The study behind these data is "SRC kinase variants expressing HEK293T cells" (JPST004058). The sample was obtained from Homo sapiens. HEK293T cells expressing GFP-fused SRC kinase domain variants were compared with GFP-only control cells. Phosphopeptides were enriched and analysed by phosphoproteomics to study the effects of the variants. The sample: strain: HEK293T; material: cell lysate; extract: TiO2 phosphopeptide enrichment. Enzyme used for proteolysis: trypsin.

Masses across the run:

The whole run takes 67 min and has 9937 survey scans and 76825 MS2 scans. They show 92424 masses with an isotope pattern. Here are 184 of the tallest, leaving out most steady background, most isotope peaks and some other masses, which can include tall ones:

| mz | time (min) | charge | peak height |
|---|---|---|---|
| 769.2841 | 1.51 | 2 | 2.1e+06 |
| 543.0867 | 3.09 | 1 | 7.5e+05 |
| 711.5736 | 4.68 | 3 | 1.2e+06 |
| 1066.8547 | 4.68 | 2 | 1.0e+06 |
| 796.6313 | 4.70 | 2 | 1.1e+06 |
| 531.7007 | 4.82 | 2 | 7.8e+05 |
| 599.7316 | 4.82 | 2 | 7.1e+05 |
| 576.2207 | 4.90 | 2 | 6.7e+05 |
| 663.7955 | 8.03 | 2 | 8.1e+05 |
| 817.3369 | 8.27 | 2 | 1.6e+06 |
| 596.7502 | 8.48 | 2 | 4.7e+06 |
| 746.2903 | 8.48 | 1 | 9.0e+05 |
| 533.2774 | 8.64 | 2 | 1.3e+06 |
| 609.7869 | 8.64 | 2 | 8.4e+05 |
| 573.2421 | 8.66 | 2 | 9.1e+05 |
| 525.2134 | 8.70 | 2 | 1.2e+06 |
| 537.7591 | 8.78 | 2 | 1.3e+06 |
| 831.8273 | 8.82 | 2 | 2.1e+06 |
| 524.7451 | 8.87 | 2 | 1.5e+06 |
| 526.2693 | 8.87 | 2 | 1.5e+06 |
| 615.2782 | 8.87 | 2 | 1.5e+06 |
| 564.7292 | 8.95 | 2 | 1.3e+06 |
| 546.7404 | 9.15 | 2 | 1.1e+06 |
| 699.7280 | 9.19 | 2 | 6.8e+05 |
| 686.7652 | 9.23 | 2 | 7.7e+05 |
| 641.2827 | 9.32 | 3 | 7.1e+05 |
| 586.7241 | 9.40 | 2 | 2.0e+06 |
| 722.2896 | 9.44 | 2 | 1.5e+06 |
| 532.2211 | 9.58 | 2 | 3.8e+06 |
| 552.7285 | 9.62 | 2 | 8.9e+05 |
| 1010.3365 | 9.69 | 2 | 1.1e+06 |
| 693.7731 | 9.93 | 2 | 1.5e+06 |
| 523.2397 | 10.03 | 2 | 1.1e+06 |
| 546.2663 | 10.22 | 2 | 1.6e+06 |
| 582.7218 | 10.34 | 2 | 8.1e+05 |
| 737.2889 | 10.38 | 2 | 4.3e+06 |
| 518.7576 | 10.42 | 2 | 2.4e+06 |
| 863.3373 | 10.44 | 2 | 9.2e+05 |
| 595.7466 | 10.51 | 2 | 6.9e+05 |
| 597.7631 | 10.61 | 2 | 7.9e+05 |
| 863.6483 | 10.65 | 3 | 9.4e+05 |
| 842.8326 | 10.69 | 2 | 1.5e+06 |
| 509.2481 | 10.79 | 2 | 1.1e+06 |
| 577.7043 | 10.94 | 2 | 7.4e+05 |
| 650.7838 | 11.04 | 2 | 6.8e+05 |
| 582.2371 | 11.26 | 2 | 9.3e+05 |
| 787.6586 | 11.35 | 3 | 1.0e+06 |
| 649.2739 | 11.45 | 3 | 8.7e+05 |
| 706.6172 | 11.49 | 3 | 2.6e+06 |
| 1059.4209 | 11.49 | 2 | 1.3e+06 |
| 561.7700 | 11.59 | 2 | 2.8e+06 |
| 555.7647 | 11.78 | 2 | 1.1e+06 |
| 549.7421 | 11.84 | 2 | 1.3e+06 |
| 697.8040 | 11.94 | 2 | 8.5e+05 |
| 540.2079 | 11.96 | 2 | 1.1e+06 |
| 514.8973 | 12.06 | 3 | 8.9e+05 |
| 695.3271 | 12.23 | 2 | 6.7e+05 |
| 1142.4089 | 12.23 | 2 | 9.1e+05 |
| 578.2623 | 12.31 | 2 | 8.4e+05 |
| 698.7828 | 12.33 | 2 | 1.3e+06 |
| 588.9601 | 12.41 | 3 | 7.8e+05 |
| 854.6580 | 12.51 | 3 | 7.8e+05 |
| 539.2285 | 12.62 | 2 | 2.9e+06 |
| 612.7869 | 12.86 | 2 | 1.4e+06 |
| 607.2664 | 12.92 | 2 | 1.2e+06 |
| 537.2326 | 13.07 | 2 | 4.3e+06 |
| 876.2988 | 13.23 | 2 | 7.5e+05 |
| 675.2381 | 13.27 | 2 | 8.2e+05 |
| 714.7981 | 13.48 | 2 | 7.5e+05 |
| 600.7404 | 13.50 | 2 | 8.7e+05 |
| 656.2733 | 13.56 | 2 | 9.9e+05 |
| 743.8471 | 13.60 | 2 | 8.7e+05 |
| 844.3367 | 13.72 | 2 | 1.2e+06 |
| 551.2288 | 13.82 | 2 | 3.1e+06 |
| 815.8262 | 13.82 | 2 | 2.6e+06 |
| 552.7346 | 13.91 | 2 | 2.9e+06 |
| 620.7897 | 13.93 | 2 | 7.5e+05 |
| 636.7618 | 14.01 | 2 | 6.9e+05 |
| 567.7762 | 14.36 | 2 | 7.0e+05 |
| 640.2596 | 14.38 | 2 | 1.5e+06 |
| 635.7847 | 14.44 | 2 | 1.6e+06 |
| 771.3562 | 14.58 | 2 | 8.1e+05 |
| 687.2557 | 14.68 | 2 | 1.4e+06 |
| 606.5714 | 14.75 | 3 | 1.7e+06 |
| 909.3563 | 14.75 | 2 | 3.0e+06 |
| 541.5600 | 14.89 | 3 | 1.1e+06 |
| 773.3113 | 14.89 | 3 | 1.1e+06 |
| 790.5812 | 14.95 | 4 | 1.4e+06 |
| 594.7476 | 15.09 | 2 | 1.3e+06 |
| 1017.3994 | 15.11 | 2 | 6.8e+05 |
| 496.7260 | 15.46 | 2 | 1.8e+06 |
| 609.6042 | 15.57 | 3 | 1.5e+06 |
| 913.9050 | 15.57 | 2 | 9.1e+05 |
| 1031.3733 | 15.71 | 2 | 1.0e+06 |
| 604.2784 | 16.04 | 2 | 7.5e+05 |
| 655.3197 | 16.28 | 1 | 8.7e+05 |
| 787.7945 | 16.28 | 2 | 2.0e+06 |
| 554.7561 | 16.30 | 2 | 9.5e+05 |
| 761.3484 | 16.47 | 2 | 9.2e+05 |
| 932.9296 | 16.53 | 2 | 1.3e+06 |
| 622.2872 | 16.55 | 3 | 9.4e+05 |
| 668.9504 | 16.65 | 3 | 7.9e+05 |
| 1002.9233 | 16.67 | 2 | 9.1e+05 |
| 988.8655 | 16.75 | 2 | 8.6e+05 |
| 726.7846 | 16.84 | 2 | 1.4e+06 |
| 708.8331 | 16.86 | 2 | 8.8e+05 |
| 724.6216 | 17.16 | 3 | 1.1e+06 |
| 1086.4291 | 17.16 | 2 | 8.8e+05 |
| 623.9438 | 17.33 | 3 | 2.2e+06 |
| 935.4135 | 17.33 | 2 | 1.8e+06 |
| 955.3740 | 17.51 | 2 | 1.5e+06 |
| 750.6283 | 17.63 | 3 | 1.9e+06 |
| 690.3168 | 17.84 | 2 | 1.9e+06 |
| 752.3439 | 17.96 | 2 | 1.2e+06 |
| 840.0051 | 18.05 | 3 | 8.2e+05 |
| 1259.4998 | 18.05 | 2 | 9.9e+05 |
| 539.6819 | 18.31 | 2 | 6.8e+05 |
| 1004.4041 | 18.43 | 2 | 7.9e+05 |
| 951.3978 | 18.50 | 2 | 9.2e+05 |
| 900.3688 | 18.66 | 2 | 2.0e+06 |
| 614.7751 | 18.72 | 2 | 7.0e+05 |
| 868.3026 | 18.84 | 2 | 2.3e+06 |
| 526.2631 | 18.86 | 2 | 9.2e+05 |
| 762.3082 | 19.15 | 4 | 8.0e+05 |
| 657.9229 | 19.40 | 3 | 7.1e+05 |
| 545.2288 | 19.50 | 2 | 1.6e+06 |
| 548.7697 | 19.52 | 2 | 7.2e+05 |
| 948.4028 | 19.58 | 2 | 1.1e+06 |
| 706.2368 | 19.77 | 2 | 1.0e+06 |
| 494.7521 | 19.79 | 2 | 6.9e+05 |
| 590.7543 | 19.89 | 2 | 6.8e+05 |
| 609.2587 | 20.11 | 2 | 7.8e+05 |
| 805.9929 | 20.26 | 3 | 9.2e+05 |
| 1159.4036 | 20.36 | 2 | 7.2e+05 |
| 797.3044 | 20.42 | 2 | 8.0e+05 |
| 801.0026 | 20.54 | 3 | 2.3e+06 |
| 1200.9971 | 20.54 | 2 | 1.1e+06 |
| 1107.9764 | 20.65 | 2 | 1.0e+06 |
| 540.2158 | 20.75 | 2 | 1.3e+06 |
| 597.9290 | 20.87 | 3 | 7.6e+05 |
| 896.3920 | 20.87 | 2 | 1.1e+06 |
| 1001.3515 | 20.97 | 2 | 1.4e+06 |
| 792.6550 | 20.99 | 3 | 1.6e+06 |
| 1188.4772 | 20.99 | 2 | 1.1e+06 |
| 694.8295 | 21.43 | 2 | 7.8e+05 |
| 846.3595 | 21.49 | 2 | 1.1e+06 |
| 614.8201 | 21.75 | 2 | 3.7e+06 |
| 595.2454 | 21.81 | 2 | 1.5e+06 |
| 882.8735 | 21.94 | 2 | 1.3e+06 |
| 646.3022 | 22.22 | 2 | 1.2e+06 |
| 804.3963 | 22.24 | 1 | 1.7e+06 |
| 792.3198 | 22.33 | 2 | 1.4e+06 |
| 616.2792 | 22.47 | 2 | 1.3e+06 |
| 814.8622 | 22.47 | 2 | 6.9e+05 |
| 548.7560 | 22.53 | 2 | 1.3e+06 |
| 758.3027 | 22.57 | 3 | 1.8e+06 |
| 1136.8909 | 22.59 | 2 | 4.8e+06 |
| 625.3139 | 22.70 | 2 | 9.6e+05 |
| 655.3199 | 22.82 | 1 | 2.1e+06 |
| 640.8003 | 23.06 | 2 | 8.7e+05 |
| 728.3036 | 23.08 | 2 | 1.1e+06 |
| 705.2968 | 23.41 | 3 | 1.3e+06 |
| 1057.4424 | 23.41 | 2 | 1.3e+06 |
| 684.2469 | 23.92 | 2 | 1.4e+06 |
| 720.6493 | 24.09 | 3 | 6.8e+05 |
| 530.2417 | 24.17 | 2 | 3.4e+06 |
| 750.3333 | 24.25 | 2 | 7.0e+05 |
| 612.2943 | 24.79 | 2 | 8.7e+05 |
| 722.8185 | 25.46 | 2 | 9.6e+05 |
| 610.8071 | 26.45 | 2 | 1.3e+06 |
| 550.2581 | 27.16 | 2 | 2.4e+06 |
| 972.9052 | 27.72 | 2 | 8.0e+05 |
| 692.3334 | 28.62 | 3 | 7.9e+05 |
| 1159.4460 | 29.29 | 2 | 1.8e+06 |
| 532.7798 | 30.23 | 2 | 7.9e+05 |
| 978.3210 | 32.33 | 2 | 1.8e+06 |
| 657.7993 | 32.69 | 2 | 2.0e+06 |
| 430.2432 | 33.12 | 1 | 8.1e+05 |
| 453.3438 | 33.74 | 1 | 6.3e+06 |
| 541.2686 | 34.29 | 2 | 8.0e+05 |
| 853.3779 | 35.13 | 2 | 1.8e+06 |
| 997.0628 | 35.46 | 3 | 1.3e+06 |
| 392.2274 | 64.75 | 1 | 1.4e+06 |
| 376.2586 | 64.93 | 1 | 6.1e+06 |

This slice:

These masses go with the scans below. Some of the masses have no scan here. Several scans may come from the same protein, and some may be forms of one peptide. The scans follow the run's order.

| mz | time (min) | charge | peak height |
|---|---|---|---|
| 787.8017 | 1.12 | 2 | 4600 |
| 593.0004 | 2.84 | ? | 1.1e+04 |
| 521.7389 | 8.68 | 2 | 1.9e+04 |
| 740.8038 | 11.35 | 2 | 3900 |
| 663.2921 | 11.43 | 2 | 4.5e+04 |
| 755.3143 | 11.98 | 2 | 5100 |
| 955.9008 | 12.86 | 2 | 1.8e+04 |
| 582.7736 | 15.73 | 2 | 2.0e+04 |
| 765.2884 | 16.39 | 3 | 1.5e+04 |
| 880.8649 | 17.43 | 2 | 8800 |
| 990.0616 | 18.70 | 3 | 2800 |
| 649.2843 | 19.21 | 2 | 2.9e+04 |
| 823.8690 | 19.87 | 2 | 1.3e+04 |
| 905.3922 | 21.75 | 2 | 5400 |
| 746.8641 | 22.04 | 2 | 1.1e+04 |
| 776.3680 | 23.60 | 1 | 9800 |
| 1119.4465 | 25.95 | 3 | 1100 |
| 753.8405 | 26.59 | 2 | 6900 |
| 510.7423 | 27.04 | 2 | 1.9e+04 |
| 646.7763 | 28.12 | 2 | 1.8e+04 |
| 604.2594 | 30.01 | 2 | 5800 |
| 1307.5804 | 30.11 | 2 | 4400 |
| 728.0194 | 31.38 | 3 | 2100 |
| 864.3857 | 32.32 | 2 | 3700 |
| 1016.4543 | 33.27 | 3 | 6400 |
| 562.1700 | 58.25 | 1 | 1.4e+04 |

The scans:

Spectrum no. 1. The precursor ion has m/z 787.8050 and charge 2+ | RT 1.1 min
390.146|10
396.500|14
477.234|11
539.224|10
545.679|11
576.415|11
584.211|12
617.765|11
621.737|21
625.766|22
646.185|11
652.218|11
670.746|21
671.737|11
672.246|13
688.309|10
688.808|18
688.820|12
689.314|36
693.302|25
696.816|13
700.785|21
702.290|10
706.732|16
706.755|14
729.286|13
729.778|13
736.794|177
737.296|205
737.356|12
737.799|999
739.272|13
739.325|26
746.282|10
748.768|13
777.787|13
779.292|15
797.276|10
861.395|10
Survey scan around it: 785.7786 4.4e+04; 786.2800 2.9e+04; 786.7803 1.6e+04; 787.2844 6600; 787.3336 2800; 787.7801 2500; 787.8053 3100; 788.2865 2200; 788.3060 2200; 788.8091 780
Fragment ions: {"y4": 477.234, "y6 +ES": 693.302, "b6-H3PO4": 539.224, "parent-NH3++": 779.292}
Call: S(+79.97)HSSSASSAESQDSK 0.15; or SHSSS(+79.97)ASSAESQDSK 0.10; or SHSSSASS(+79.97)AESQDSK 0.10; or SHSSSAS(+79.97)SAESQDSK 0.10
The site of the modification is ambiguous.
Source protein: E3 ubiquitin-protein ligase RBBP6 (RBBP6, Q7Z6E9), if the peptide is right

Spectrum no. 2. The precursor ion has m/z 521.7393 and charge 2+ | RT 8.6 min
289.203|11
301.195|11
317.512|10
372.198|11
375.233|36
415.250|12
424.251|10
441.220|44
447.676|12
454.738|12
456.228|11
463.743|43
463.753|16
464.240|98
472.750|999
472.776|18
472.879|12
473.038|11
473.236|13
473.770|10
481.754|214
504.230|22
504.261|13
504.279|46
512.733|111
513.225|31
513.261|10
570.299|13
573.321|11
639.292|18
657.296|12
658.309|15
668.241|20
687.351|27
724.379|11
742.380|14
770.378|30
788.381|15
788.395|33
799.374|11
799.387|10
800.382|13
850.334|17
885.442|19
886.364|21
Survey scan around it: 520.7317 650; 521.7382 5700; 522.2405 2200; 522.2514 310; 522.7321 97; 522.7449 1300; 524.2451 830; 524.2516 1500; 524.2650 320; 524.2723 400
Fragment ions: {"y3 +SLR": 375.233, "y4 +E": 504.279, "y7 +TNS(+79.97)": 886.364, "b3 +RTN": 372.198, "b5 +S(+79.97)E": 668.241, "y7-H3PO4": 788.395, "b4-H3PO4": 441.220, "b6-H3PO4": 657.296, "b7-H3PO4": 770.378, "parent-H3PO4++": 472.750, "parent-H2O++": 512.733, "parent-NH3++": 513.225}
Call: RTNS(+79.97)ESLR 0.98
Source protein: Zinc finger protein 507 (ZNF507, Q8TCN5)

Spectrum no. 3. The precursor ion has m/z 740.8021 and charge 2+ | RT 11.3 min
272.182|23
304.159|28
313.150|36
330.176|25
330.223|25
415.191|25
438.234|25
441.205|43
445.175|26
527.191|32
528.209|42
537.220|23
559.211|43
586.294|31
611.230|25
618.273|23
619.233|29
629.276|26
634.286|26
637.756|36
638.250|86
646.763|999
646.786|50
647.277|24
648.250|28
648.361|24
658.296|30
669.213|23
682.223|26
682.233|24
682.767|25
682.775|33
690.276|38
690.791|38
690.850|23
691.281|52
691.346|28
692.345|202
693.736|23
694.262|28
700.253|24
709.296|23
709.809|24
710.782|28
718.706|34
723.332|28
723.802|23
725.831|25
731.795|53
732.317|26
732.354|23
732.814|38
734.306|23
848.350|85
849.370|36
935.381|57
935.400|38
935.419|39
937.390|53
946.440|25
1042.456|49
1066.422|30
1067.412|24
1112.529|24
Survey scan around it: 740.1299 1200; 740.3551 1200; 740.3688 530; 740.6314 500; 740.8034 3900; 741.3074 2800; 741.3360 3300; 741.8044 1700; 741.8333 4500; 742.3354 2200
Fragment ions: {"y2 +ER": 304.159, "y5 +NND": 647.277, "y6 +S": 734.306, "y7 +N": 848.350, "y8 +S": 935.381, "y9 +M": 1066.422, "y11++ +PE": 646.763, "y12++ +S": 690.276, "y11-H2O++": 637.756, "y11-NH3++": 638.250, "b5-H2O": 528.209, "parent-H2O++": 731.795, "SPEM internal": 445.175}
Call: TSPEMSNSNNDER 0.99
Source protein: Telomere-associated protein RIF1 (RIF1, Q5UIP0)

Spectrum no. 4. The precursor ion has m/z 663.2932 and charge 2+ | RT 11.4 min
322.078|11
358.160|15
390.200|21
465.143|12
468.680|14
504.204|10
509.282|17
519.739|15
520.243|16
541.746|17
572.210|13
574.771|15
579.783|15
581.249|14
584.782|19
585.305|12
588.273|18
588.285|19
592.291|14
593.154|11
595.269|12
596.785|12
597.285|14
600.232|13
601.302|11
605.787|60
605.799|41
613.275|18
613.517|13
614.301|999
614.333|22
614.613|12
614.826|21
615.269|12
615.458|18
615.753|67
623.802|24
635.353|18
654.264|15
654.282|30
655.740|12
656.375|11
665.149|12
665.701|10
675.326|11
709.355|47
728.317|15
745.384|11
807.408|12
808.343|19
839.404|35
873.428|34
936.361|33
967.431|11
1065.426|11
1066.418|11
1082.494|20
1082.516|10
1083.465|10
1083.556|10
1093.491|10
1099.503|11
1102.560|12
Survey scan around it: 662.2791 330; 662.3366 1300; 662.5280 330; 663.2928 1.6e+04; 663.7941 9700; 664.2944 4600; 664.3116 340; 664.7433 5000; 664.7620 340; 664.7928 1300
Fragment ions: {"y3 +ENK": 390.200, "y6 +GVE": 675.326, "y8 +PT": 873.428, "y10++ +RE": 579.783, "b9": 1065.426, "b7-H3PO4": 709.355, "b9-H3PO4": 967.431, "parent-H3PO4++": 614.301, "parent-H2O++": 654.282, "VEE internal": 358.160}
Call: S(+79.97)REPTGVEENK 0.98
Source protein: E3 ubiquitin-protein ligase RBBP6 (RBBP6, Q7Z6E9)

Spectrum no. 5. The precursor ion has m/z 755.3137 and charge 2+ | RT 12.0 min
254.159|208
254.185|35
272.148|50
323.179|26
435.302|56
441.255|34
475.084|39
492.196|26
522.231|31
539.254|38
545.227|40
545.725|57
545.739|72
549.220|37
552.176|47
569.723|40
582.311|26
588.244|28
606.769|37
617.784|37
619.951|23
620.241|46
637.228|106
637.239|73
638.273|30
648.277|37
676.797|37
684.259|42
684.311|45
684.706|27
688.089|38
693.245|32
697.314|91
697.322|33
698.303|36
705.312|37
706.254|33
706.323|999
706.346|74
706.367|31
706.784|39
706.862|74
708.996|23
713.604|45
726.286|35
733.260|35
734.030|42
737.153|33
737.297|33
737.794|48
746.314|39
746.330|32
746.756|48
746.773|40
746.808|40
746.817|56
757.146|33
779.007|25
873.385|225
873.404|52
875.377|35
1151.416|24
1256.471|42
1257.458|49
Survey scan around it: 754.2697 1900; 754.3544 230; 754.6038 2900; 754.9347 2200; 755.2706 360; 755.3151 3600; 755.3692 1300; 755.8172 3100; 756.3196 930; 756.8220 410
Fragment ions: {"y5": 648.277, "y7 +PQ": 873.385, "y9++ +TD": 545.227, "y10 +S(+79.97)": 1256.471, "b2 +RP": 254.159, "b5 +S(+79.97)TD": 637.239, "b3-H3PO4": 323.179, "b5-H3PO4": 539.254, "parent-H3PO4++": 706.323, "parent-H2O++": 746.314, "parent-NH3++": 746.808}
Call: RPS(+79.97)TDPQPC(+57.02)SER 0.45; or RPST(+79.97)DPQPC(+57.02)SER 0.40
The site of the modification is ambiguous.
Source protein: Protein naked cuticle homolog 2 (NKD2, Q969F2)

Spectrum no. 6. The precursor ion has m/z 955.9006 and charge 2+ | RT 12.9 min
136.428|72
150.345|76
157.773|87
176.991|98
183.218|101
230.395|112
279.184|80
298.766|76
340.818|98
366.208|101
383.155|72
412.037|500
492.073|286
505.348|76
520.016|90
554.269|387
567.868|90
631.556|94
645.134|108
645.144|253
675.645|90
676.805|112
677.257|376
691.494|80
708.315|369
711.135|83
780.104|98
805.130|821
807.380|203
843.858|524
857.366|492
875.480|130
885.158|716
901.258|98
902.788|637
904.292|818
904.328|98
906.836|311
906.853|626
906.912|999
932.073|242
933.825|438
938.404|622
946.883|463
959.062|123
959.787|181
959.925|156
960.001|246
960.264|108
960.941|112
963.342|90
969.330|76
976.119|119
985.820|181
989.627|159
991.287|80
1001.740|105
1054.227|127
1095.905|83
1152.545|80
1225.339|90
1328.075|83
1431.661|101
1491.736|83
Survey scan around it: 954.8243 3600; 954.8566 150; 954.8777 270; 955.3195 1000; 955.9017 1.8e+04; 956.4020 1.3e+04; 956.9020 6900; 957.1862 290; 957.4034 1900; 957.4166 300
Fragment ions: {"b5": 708.315, "b6 +V": 807.380, "parent-H3PO4++": 906.912, "parent-H2O++": 946.883}
Call: RRS(+79.97)EVVESTTES(+79.97)QDK 0.35; or RRS(+79.97)EVVES(+79.97)TTESQDK 0.15
The site of the modification is ambiguous.
Source protein: Telomere-associated protein RIF1 (RIF1, Q5UIP0), if the peptide is right

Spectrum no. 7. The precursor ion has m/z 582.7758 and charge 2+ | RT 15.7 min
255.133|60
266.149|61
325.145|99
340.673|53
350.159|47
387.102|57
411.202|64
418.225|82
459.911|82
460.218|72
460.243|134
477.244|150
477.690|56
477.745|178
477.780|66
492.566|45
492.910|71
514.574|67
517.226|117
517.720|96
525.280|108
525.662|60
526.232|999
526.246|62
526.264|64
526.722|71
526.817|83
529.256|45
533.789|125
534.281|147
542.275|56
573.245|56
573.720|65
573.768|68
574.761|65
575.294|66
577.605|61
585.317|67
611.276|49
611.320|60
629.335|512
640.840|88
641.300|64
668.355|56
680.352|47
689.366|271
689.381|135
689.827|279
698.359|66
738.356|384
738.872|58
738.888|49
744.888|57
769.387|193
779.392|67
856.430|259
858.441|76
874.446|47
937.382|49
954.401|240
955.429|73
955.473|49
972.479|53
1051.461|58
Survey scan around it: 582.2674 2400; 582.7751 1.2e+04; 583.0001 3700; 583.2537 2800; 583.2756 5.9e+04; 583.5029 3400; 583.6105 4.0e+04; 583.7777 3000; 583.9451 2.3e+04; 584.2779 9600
Fragment ions: {"y5": 629.335, "y8 +SAS(+79.97)": 954.401, "y9 +P": 1051.461, "y9++": 526.232, "y5-H2O": 611.320, "y6-H3PO4": 698.359, "y7-H3PO4": 769.387, "y8-H3PO4": 856.430, "y8-NH3": 937.382, "y9-H3PO4++": 477.244, "y9-H2O++": 517.226, "y9-NH3++": 517.720, "parent-H3PO4++": 533.789, "parent-H2O++": 573.768, "y9-H3PO4++ isotope": 477.745}
Call: IPSAS(+79.97)PQTQR 0.98
Source protein: Mitogen-activated protein kinase kinase kinase 1 (MAP3K1, Q13233)

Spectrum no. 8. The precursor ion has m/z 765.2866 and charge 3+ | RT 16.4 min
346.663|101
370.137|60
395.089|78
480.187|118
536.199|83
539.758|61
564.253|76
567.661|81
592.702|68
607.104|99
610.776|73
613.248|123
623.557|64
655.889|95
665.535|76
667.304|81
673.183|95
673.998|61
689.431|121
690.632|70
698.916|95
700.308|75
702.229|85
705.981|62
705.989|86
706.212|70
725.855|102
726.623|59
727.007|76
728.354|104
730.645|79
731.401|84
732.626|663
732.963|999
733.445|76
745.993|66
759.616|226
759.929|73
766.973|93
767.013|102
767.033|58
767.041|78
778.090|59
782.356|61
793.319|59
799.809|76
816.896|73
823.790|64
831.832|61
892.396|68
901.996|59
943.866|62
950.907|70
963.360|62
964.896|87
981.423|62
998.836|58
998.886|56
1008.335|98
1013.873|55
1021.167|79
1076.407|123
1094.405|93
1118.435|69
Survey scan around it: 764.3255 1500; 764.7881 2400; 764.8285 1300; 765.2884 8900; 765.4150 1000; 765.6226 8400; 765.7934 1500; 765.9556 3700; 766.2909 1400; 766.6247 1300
Fragment ions: {"y4": 613.248, "y15++": 963.360, "y16++ +A": 998.886, "y13-H3PO4++": 782.356, "parent-H3PO4+++": 732.626, "parent-NH3+++": 759.616, "parent-H3PO4+++ isotope": 732.963}
Call: HC(+57.02)APS(+79.97)PDRS(+79.97)PELSSS(+79.97)RDR 0.15; or HC(+57.02)APS(+79.97)PDRS(+79.97)PELSS(+79.97)SRDR 0.10; or HC(+57.02)APS(+79.97)PDRS(+79.97)PELS(+79.97)SSRDR 0.10
The site of the modification is ambiguous.
Source protein: RNA-binding protein 15 (RBM15, Q96T37), if the peptide is right

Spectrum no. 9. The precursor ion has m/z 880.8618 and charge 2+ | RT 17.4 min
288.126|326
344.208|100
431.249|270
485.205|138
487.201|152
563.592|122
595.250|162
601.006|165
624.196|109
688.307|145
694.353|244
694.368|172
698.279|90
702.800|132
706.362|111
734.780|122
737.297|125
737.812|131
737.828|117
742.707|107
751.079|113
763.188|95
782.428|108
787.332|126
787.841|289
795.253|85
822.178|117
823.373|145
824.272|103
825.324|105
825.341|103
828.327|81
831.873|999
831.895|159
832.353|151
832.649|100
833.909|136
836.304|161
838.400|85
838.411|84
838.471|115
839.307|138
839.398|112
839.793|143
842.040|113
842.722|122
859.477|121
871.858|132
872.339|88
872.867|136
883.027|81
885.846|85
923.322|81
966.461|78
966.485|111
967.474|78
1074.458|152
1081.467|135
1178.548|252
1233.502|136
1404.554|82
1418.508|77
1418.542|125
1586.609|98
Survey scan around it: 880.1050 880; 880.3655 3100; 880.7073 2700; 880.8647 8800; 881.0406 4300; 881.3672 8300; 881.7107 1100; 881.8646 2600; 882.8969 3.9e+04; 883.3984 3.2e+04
Fragment ions: {"y6": 694.353, "y8 +GS": 838.400, "y9 +Q": 966.461, "y11 +PD": 1178.548, "y14++ +AGS(+79.97)": 737.297, "b8": 795.253, "b9 +Q": 923.322, "b14": 1418.508, "b16 +PA": 1586.609, "y14-H3PO4++": 688.307, "y16-H2O++": 828.327, "b6-H3PO4": 485.205, "b9-H3PO4": 825.341, "b13-H3PO4": 1233.502, "parent-H3PO4++": 831.873, "parent-H2O++": 871.858, "parent-NH3++": 872.339}
Call: SEAAGS(+79.97)PDQGSTYSPAR 0.85; or S(+79.97)EAAGSPDQGSTYSPAR 0.15
The site of the modification is ambiguous.
Source protein: Chloride channel CLIC-like protein 1 (CLCC1, Q96S66)

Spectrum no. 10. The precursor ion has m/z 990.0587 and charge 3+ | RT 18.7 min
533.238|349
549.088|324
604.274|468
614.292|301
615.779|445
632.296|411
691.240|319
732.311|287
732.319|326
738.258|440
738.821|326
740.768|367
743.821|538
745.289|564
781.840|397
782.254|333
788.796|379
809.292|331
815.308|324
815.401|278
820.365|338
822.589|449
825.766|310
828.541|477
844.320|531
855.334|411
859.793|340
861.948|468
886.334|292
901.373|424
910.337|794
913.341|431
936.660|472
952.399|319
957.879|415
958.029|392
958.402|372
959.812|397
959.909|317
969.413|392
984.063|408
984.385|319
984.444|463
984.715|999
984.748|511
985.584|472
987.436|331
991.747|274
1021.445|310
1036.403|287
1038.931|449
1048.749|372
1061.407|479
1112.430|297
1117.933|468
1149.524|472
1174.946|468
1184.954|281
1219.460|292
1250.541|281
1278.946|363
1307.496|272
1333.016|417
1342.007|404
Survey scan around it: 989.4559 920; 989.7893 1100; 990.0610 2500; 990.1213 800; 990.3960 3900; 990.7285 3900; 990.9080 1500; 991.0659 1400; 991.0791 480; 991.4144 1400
Fragment ions: {"y4": 533.238, "y12++": 738.258, "y13++ +T": 788.796, "y15++ +DK": 910.337, "y18++ +GSL": 1038.931, "b7": 732.319, "b10 +C(+57.02)GS": 1036.403, "b24++": 1333.016, "y14-NH3++": 844.320, "y16-H2O++": 957.879, "y20-NH3++": 1174.946, "b14-NH3++": 738.821, "b15-H2O++": 781.840, "parent-H2O+++": 984.063, "parent-NH3+++": 984.385, "parent-NH3+++ isotope": 984.715}
Call: SSLSNNEC(+57.02)GSLDKTSPEM(+15.99)SNS(+79.97)NNDER 0.40; or SSLSNNEC(+57.02)GSLDKTSPEM(+15.99)S(+79.97)NSNNDER 0.30; or SSLSNNEC(+57.02)GSLDKTS(+79.97)PEM(+15.99)SNSNNDER 0.15
The site of the modification is ambiguous.
Source protein: Telomere-associated protein RIF1 (RIF1, Q5UIP0)

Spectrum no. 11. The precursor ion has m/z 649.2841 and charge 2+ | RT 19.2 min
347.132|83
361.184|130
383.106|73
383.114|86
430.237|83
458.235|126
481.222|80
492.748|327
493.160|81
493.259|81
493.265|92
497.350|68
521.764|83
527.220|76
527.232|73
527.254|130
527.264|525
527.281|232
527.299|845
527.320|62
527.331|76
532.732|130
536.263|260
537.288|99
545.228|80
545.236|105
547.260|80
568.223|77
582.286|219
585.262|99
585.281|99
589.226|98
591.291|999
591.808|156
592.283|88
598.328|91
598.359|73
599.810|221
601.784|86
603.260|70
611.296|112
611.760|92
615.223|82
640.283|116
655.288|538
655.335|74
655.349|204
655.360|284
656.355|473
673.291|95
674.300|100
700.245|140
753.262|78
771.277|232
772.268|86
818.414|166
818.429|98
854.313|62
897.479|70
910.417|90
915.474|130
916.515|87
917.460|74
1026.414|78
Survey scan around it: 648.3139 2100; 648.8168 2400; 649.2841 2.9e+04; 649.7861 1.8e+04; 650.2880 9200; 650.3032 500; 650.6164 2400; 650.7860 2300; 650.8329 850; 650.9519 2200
Fragment ions: {"y4": 430.237, "y5 +P": 527.299, "y6 +A": 598.328, "y7 +G": 655.349, "y8 +Y": 818.414, "y9 +P": 915.474, "y9++": 458.235, "y11++ +SS(+79.97)": 585.262, "b7": 700.245, "b8 +A": 771.277, "y10-H3PO4++": 492.748, "y10-H2O++": 532.732, "y11-H3PO4++": 536.263, "y12-H2O++": 611.760, "b6-H3PO4": 545.236, "b8-H3PO4": 673.291, "b8-H2O": 753.262, "parent-H2O++": 640.283}
Call: GASS(+79.97)PYGAPGTPR 0.95
Source protein: Telomere-associated protein RIF1 (RIF1, Q5UIP0)

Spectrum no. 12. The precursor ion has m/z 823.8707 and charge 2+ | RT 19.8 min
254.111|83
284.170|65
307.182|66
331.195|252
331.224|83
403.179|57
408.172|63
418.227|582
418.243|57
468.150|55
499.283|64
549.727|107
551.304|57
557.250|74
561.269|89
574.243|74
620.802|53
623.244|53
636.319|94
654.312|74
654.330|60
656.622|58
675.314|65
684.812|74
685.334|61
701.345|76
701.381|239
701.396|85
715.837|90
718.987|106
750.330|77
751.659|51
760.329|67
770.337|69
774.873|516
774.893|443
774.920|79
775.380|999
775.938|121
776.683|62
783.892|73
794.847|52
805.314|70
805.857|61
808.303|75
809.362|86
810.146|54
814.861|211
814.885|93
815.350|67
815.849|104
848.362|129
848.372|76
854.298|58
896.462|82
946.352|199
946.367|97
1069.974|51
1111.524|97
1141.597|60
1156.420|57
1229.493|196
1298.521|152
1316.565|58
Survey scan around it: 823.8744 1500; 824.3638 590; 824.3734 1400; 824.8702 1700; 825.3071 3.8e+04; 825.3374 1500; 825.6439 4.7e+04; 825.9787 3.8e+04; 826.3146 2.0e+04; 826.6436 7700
Fragment ions: {"y3 +PSK": 331.195, "y4 +S": 418.227, "y7 +PSV": 701.381, "y10 +SRS(+79.97)": 1111.524, "y12++ +EQ": 684.812, "y13++ +M": 750.330, "b5": 623.244, "b7 +RS(+79.97)": 946.352, "b10 +PSV": 1229.493, "y5-H2O": 499.283, "y11-H3PO4": 1141.597, "y13-H3PO4++": 701.345, "b7-H3PO4": 848.372, "b11-H2O": 1298.521, "parent-H3PO4++": 774.873, "parent-H2O++": 814.861, "parent-NH3++": 815.350, "parent-NH3++ isotope": 815.849}
Call: FMEQSRS(+79.97)PSVSPSK 0.80; or FMEQS(+79.97)RSPSVSPSK 0.20
The site of the modification is ambiguous.
Source protein: Syndetin (VPS50, Q96JG6)

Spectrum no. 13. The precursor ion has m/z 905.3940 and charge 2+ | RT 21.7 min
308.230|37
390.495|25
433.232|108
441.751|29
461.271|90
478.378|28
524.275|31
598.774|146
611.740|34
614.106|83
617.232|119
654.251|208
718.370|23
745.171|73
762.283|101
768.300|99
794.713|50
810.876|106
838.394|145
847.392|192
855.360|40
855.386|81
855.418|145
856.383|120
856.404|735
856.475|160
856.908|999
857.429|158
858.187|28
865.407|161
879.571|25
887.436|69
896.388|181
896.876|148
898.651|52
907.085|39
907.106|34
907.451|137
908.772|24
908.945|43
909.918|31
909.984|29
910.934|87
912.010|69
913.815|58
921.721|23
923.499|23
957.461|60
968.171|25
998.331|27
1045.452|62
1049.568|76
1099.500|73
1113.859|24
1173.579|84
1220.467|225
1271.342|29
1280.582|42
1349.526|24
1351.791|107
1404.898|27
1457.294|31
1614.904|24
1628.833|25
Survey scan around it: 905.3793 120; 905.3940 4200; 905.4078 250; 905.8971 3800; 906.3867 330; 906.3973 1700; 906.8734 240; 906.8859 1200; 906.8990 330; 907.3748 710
Fragment ions: {"y5": 461.271, "y13": 1280.582, "b5": 617.232, "b11": 1220.467, "b12 +E": 1349.526, "parent-H3PO4++": 856.404, "parent-H2O++": 896.388, "parent-NH3++": 896.876, "parent-H3PO4++ isotope": 856.908}
Call: KY(+79.97)SASSGGLC(+57.02)EEATAAK 0.45; or KYS(+79.97)ASSGGLC(+57.02)EEATAAK 0.40
The site of the modification is ambiguous.
Source protein: Mediator of RNA polymerase II transcription subunit 13 (MED13, Q9UHV7)

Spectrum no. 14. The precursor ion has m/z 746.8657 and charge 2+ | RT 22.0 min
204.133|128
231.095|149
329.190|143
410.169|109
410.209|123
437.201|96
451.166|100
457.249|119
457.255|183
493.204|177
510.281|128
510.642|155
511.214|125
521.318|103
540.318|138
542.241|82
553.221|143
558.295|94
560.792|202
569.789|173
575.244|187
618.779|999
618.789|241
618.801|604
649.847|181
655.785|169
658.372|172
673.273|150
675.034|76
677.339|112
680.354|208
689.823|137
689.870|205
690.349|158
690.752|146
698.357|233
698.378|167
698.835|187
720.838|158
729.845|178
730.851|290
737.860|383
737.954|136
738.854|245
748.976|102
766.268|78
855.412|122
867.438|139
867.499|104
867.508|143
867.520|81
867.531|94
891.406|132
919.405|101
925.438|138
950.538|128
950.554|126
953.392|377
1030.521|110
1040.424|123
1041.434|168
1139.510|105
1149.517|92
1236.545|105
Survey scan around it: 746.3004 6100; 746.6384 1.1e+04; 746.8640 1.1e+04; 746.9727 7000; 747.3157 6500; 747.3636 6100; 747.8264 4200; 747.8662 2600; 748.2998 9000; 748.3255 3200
Fragment ions: {"y3 +PGR": 329.190, "y4 +Q": 457.249, "y5 +T": 558.295, "y8 +PVL": 867.508, "y11++ +TST(+79.97)": 618.801, "y9-H3PO4": 950.538, "y9-H2O": 1030.521, "parent-H2O++": 737.860}
Call: QQTST(+79.97)PVLTQPGR 0.85; or QQTS(+79.97)TPVLTQPGR 0.10
The site of the modification is ambiguous.
Source protein: Rho GTPase-activating protein 21 (ARHGAP21, Q5T5U3)

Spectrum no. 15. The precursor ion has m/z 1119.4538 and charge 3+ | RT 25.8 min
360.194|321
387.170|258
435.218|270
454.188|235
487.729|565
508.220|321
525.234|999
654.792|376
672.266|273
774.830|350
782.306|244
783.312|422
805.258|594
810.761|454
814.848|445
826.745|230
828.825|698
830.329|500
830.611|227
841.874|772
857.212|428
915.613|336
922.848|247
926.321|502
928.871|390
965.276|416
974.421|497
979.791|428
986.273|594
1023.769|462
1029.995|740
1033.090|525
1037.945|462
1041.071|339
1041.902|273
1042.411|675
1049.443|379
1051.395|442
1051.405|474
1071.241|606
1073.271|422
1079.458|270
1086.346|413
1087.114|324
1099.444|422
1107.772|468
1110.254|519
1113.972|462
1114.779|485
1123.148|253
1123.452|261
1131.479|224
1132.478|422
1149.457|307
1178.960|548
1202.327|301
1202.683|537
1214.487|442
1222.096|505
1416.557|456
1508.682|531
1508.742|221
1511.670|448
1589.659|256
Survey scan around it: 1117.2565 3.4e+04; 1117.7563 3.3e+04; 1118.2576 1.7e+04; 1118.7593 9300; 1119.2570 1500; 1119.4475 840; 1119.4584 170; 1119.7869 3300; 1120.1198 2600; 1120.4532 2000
Fragment ions: {"y10++": 487.729, "y13++ +SDS(+79.97)": 672.266, "y16++ +PTD": 828.825, "y18++ +AE": 928.871, "y20++ +PE": 1041.902, "y23++ +AGS": 1149.457, "y28++": 1416.557, "b5": 454.188, "b6 +A": 525.234, "y11-H2O": 1123.452, "b11-NH3": 1042.411}
Call: (-17.03)-QPGSTAQYDAGAGSPEAEPTDSDS(+79.97)PPSSSADASR 0.25; or (-17.03)-QPGSTAQYDAGAGSPEAEPTDSDSPPSS(+79.97)SADASR 0.10; or (-17.03)-QPGSTAQYDAGAGSPEAEPTDS(+79.97)DSPPSSSADASR 0.10; or (-17.03)-QPGSTAQYDAGAGSPEAEPTDSDSPPS(+79.97)SSADASR 0.05
The site of the modification is ambiguous.
Source protein: Cyclin-G-associated kinase (GAK, O14976), if the peptide is right

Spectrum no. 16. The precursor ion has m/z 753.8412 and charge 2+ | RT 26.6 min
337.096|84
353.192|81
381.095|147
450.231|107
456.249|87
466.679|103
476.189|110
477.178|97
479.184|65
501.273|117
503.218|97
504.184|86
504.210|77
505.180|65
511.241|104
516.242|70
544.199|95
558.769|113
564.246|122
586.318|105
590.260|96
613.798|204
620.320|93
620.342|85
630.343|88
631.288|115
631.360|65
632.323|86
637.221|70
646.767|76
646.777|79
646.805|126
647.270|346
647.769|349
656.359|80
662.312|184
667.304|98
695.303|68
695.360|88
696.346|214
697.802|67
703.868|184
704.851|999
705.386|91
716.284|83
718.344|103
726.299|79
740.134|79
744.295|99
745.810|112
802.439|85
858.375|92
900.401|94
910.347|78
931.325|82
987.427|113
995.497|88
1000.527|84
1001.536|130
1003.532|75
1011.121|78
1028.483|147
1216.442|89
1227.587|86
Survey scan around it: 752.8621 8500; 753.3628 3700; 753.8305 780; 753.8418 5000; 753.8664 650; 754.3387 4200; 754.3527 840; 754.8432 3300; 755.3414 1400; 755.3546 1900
Fragment ions: {"y9": 1028.483, "y11++ +PT": 613.798, "b4": 479.184, "parent-H3PO4++": 704.851}
Call: LS(+79.97)PTSNTSYSLEK 0.60
Source protein: Zinc finger protein 507 (ZNF507, Q8TCN5), if the peptide is right

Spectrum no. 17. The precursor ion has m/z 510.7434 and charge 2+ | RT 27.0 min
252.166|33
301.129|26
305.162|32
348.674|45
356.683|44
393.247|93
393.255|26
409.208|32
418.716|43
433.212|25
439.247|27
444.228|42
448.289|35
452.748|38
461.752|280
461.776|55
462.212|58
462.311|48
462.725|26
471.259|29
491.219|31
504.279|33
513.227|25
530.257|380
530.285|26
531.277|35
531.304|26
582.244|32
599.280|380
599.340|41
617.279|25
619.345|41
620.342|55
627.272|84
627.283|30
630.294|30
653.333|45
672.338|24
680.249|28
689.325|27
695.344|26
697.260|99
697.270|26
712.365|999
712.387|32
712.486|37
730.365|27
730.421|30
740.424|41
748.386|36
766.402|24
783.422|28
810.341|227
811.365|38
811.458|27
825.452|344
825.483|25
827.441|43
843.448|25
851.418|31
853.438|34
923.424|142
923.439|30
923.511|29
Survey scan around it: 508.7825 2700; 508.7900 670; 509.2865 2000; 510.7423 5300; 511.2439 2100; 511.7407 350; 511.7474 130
Fragment ions: {"y3 +EER": 433.212, "y4 +P": 530.257, "y5 +S(+79.97)": 697.260, "y6 +L": 810.341, "y7 +L": 923.424, "y7++": 462.212, "b4": 491.219, "y4-NH3": 513.227, "y5-H3PO4": 599.280, "y6-H3PO4": 712.365, "y6-H3PO4++": 356.683, "y7-H3PO4": 825.452, "b4-H3PO4": 393.247, "b6-H3PO4": 619.345, "b7-H3PO4": 748.386, "parent-H3PO4++": 461.752}
Call: PLLS(+79.97)PEER 0.99
Source protein: Rho GTPase-activating protein 29 (ARHGAP29, Q52LW3)

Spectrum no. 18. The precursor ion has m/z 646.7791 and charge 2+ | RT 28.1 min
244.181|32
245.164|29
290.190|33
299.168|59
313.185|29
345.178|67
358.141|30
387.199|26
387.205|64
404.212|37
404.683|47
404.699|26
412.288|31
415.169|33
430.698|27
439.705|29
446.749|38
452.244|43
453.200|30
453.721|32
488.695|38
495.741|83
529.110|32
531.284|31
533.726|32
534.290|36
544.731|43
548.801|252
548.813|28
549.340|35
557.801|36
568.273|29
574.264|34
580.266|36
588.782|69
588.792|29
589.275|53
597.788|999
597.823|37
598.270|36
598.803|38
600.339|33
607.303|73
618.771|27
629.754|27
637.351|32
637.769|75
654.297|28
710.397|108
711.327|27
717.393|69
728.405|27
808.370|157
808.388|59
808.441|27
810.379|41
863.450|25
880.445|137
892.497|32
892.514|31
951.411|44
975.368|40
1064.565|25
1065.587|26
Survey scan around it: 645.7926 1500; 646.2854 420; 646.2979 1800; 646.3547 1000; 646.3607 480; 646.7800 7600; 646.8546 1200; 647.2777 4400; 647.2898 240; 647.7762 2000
Fragment ions: {"y5": 654.297, "y7 +PG": 808.370, "y8 +S(+79.97)": 975.368, "y9++ +L": 544.731, "y3-H3PO4": 313.185, "y7-H3PO4": 710.397, "y9-H3PO4++": 495.741, "b4-H3PO4": 387.205, "b9-H3PO4": 951.411, "a3": 290.190, "parent-H3PO4++": 597.788, "parent-H2O++": 637.769}
Call: GFLS(+79.97)PGSRS(+79.97)PK 0.90; or GFLS(+79.97)PGS(+79.97)RSPK 0.05
The site of the modification is ambiguous.
Source protein: Telomere-associated protein RIF1 (RIF1, Q5UIP0)

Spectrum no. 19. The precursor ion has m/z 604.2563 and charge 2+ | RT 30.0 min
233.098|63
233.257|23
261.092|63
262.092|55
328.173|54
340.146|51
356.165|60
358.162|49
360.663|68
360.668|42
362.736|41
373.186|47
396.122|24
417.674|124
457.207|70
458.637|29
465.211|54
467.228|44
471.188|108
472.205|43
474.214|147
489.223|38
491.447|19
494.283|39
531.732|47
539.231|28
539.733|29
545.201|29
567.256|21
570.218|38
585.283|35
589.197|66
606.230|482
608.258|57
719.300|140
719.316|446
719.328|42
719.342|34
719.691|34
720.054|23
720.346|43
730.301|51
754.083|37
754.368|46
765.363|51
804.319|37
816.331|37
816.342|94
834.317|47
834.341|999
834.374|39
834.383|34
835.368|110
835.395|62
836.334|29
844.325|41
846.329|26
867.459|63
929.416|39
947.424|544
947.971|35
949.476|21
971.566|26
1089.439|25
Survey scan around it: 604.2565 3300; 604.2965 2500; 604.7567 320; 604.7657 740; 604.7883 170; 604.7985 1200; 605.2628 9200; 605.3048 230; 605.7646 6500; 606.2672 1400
Fragment ions: {"y4": 606.230, "y5 +I": 719.316, "y6 +D": 834.341, "y6++": 417.674, "y7 +I": 947.424, "y7++": 474.214, "y8++ +M": 539.733, "b2 +EM": 261.092, "y4-NH3": 589.197, "y6-H2O": 816.331, "y7-H2O": 929.416, "y7-H2O++": 465.211, "b3-H2O": 356.165, "b4-H2O": 471.188, "a2": 233.098, "IY(+79.97)ST internal": 545.201}
Call: EMIDIY(+79.97)STR 0.99
Source protein: 26S proteasome non-ATPase regulatory subunit 3 (PSMD3, O43242)

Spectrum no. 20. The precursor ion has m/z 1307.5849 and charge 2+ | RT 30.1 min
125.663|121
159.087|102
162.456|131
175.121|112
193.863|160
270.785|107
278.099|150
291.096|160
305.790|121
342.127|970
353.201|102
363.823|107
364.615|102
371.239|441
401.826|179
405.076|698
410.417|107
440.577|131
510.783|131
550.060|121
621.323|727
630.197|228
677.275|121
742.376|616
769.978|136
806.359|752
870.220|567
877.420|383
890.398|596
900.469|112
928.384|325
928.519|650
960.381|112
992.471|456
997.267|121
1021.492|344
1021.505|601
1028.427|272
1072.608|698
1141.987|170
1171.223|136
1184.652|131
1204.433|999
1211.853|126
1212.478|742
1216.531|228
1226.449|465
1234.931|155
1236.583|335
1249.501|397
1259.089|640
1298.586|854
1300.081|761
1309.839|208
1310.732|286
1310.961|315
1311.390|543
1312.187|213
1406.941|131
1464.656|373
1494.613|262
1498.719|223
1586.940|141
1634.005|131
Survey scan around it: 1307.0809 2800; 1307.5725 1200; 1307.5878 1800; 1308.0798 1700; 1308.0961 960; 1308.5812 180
Fragment ions: {"y1 +R": 175.121, "y3 +PV": 371.239, "y10": 1028.427, "y12 +TS": 1216.531, "y14 +DY": 1494.613, "b9": 806.359, "b15": 1498.719, "y8-H3PO4": 742.376, "parent-NH3++": 1298.586}
Call: VTGTEGSSSTLVDYTSTSSTGGS(+79.97)PVR isolated at M+1 0.30; or VTGTEGSSSTLVDYTSTSS(+79.97)TGGSPVR isolated at M+1 0.10; or VTGTEGSSSTLVDYTSTS(+79.97)STGGSPVR isolated at M+1 0.05
The site of the modification is ambiguous.
Source protein: E3 ubiquitin-protein ligase RBBP6 (RBBP6, Q7Z6E9), if the peptide is right

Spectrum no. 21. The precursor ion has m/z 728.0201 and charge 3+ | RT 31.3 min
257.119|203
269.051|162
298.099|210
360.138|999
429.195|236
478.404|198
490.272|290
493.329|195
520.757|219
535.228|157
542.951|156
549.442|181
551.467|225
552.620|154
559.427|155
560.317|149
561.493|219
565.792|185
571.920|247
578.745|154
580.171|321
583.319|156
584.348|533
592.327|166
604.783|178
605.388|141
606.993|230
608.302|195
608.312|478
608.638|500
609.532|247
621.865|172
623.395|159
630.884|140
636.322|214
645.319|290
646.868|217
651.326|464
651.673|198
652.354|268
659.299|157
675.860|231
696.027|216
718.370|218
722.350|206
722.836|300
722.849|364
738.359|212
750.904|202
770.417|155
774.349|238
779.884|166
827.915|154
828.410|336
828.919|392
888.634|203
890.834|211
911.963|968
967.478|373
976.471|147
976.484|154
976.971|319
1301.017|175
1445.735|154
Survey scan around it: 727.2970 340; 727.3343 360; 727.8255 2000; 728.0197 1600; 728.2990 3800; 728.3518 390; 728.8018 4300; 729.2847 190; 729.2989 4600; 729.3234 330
Fragment ions: {"y6": 584.348, "y14++": 722.849, "y16++ +PI": 827.915, "y18++ +PA": 911.963, "y18+++": 608.312, "y19++ +E": 976.484, "y19+++": 651.326, "b3 +TEE": 360.138, "y19-H2O++": 967.478, "parent-NH3+++": 722.350}
Call: TEEPAPIPISHSATS(+79.97)PPGSVK 0.70; or TEEPAPIPISHSAT(+79.97)SPPGSVK 0.10; or TEEPAPIPISHS(+79.97)ATSPPGSVK 0.10
The site of the modification is ambiguous.
Source protein: Sal-like protein 1 (SALL1, Q9NSC2)

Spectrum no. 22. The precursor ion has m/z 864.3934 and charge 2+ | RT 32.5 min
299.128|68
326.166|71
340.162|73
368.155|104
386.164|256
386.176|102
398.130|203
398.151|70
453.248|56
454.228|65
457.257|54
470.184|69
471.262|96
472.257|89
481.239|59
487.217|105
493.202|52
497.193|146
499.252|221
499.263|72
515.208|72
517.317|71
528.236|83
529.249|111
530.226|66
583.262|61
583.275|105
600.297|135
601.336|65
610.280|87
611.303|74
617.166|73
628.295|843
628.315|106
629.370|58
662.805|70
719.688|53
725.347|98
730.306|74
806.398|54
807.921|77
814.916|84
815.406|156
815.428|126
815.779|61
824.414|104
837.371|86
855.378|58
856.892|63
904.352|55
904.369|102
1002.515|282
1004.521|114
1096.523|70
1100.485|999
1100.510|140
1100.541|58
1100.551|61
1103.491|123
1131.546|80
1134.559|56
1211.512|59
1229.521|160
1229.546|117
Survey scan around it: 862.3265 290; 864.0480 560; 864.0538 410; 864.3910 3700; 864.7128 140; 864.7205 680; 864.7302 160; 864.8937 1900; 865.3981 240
Fragment ions: {"y4": 528.236, "y6 +DS": 730.306, "y8 +SS": 904.369, "y10 +PV": 1100.485, "y11 +E": 1229.521, "b5": 386.164, "b6 +L": 499.252, "b7 +E": 628.295, "b8 +P": 725.347, "b9 +V": 824.414, "y3-NH3": 398.130, "y10-H3PO4": 1002.515, "y11-H3PO4": 1131.546, "y11-H2O": 1211.512, "y12-H2O++": 662.805, "b5-H2O": 368.155, "b6-H2O": 481.239, "b7-H2O": 610.280, "b9-H2O": 806.398, "a7": 600.297, "parent-H3PO4++": 815.406, "parent-H2O++": 855.378}
Call: GGGDVLEPVSSDSLS(+79.97)TK 0.35; or GGGDVLEPVSSDS(+79.97)LSTK 0.25; or GGGDVLEPVSSDSLST(+79.97)K 0.20; or GGGDVLEPVSS(+79.97)DSLSTK 0.05
The site of the modification is ambiguous.
Source protein: WD repeat-containing protein 44 (WDR44, Q5JSH3)

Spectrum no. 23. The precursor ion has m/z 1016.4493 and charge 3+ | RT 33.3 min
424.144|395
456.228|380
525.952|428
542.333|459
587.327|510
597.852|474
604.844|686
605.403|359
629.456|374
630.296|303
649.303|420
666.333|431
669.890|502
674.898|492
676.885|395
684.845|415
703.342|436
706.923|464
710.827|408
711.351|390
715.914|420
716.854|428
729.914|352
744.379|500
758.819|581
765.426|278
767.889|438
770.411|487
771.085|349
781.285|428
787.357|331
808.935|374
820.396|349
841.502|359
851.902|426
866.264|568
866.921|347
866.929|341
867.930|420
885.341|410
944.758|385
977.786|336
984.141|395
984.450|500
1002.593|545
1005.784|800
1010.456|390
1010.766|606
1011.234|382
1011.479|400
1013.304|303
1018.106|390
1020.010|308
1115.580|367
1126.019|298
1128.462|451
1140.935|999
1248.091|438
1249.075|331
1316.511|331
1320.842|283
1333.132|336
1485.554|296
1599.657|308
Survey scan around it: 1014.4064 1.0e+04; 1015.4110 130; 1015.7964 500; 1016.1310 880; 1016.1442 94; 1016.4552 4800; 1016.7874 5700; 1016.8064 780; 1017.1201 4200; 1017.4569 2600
Fragment ions: {"y12++": 716.854, "y24++": 1248.091, "y26++ +GI": 1333.132, "b9": 885.341, "b14": 1316.511, "b8-NH3": 781.285, "b9-H3PO4": 787.357, "parent-H2O+++": 1010.456, "parent-NH3+++": 1010.766}
Call: T(+79.97)NSGISSASGGSTEPTTPDS(+79.97)ERPAQALLR 0.25; or TNS(+79.97)GISSASGGSTEPTTPDS(+79.97)ERPAQALLR 0.15
The site of the modification is ambiguous.
Source protein: Ral GTPase-activating protein subunit beta (RALGAPB, Q86X10), if the peptide is right

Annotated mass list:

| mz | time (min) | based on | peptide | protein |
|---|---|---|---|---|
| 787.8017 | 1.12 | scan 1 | S(+79.97)HSSSASSAESQDSK (only a guess) | RBBP6, if the peptide is right |
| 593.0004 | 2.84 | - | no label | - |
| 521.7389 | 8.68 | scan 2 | RTNS(+79.97)ESLR | ZNF507 |
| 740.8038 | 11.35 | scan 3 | TSPEMSNSNNDER | RIF1 |
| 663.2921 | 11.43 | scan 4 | S(+79.97)REPTGVEENK | RBBP6 |
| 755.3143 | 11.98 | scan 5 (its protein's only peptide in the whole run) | RPS(+79.97)TDPQPC(+57.02)SER (site uncertain) | NKD2 (rests on one peptide) |
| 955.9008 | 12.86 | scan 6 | RRS(+79.97)EVVESTTES(+79.97)QDK (only a guess) | RIF1, if the peptide is right |
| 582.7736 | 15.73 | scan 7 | IPSAS(+79.97)PQTQR | MAP3K1 |
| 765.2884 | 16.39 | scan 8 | HC(+57.02)APS(+79.97)PDRS(+79.97)PELSSS(+79.97)RDR (only a guess) | RBM15, if the peptide is right |
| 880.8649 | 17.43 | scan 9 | SEAAGS(+79.97)PDQGSTYSPAR (site uncertain) | CLCC1 |
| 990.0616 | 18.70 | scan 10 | SSLSNNEC(+57.02)GSLDKTSPEM(+15.99)SNS(+79.97)NNDER (site uncertain) | RIF1 |
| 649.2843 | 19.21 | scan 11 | GASS(+79.97)PYGAPGTPR | RIF1 |
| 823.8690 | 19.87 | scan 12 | FMEQSRS(+79.97)PSVSPSK (site uncertain) | VPS50 |
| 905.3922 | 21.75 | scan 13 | KY(+79.97)SASSGGLC(+57.02)EEATAAK (site uncertain) | MED13 |
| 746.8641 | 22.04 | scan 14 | QQTST(+79.97)PVLTQPGR (site uncertain) | ARHGAP21 |
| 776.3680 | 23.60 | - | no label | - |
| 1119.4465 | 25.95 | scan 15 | (-17.03)-QPGSTAQYDAGAGSPEAEPTDSDS(+79.97)PPSSSADASR (only a guess) | GAK, if the peptide is right |
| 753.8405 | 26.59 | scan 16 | LS(+79.97)PTSNTSYSLEK (uncertain) | ZNF507, if the peptide is right |
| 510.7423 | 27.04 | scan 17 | PLLS(+79.97)PEER | ARHGAP29 |
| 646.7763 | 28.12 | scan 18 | GFLS(+79.97)PGSRS(+79.97)PK (site uncertain) | RIF1 |
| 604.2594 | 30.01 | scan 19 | EMIDIY(+79.97)STR | PSMD3 |
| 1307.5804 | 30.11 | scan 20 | VTGTEGSSSTLVDYTSTSSTGGS(+79.97)PVR isolated at M+1 (only a guess) | RBBP6, if the peptide is right |
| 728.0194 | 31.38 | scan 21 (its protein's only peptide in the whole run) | TEEPAPIPISHSATS(+79.97)PPGSVK (site uncertain) | SALL1 (rests on one peptide) |
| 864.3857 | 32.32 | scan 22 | GGGDVLEPVSSDSLS(+79.97)TK (site uncertain) | WDR44 |
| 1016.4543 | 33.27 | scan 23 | T(+79.97)NSGISSASGGSTEPTTPDS(+79.97)ERPAQALLR (only a guess) | RALGAPB, if the peptide is right |
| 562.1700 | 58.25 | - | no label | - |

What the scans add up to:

- Scans 3, 10, 11 and 18: 4 peptides of Telomere-associated protein RIF1 (RIF1, Q5UIP0). These scans cover residues 399-411, 1148-1173 and 2257-2267 of its 2472 residues. Scan 6 may belong here too.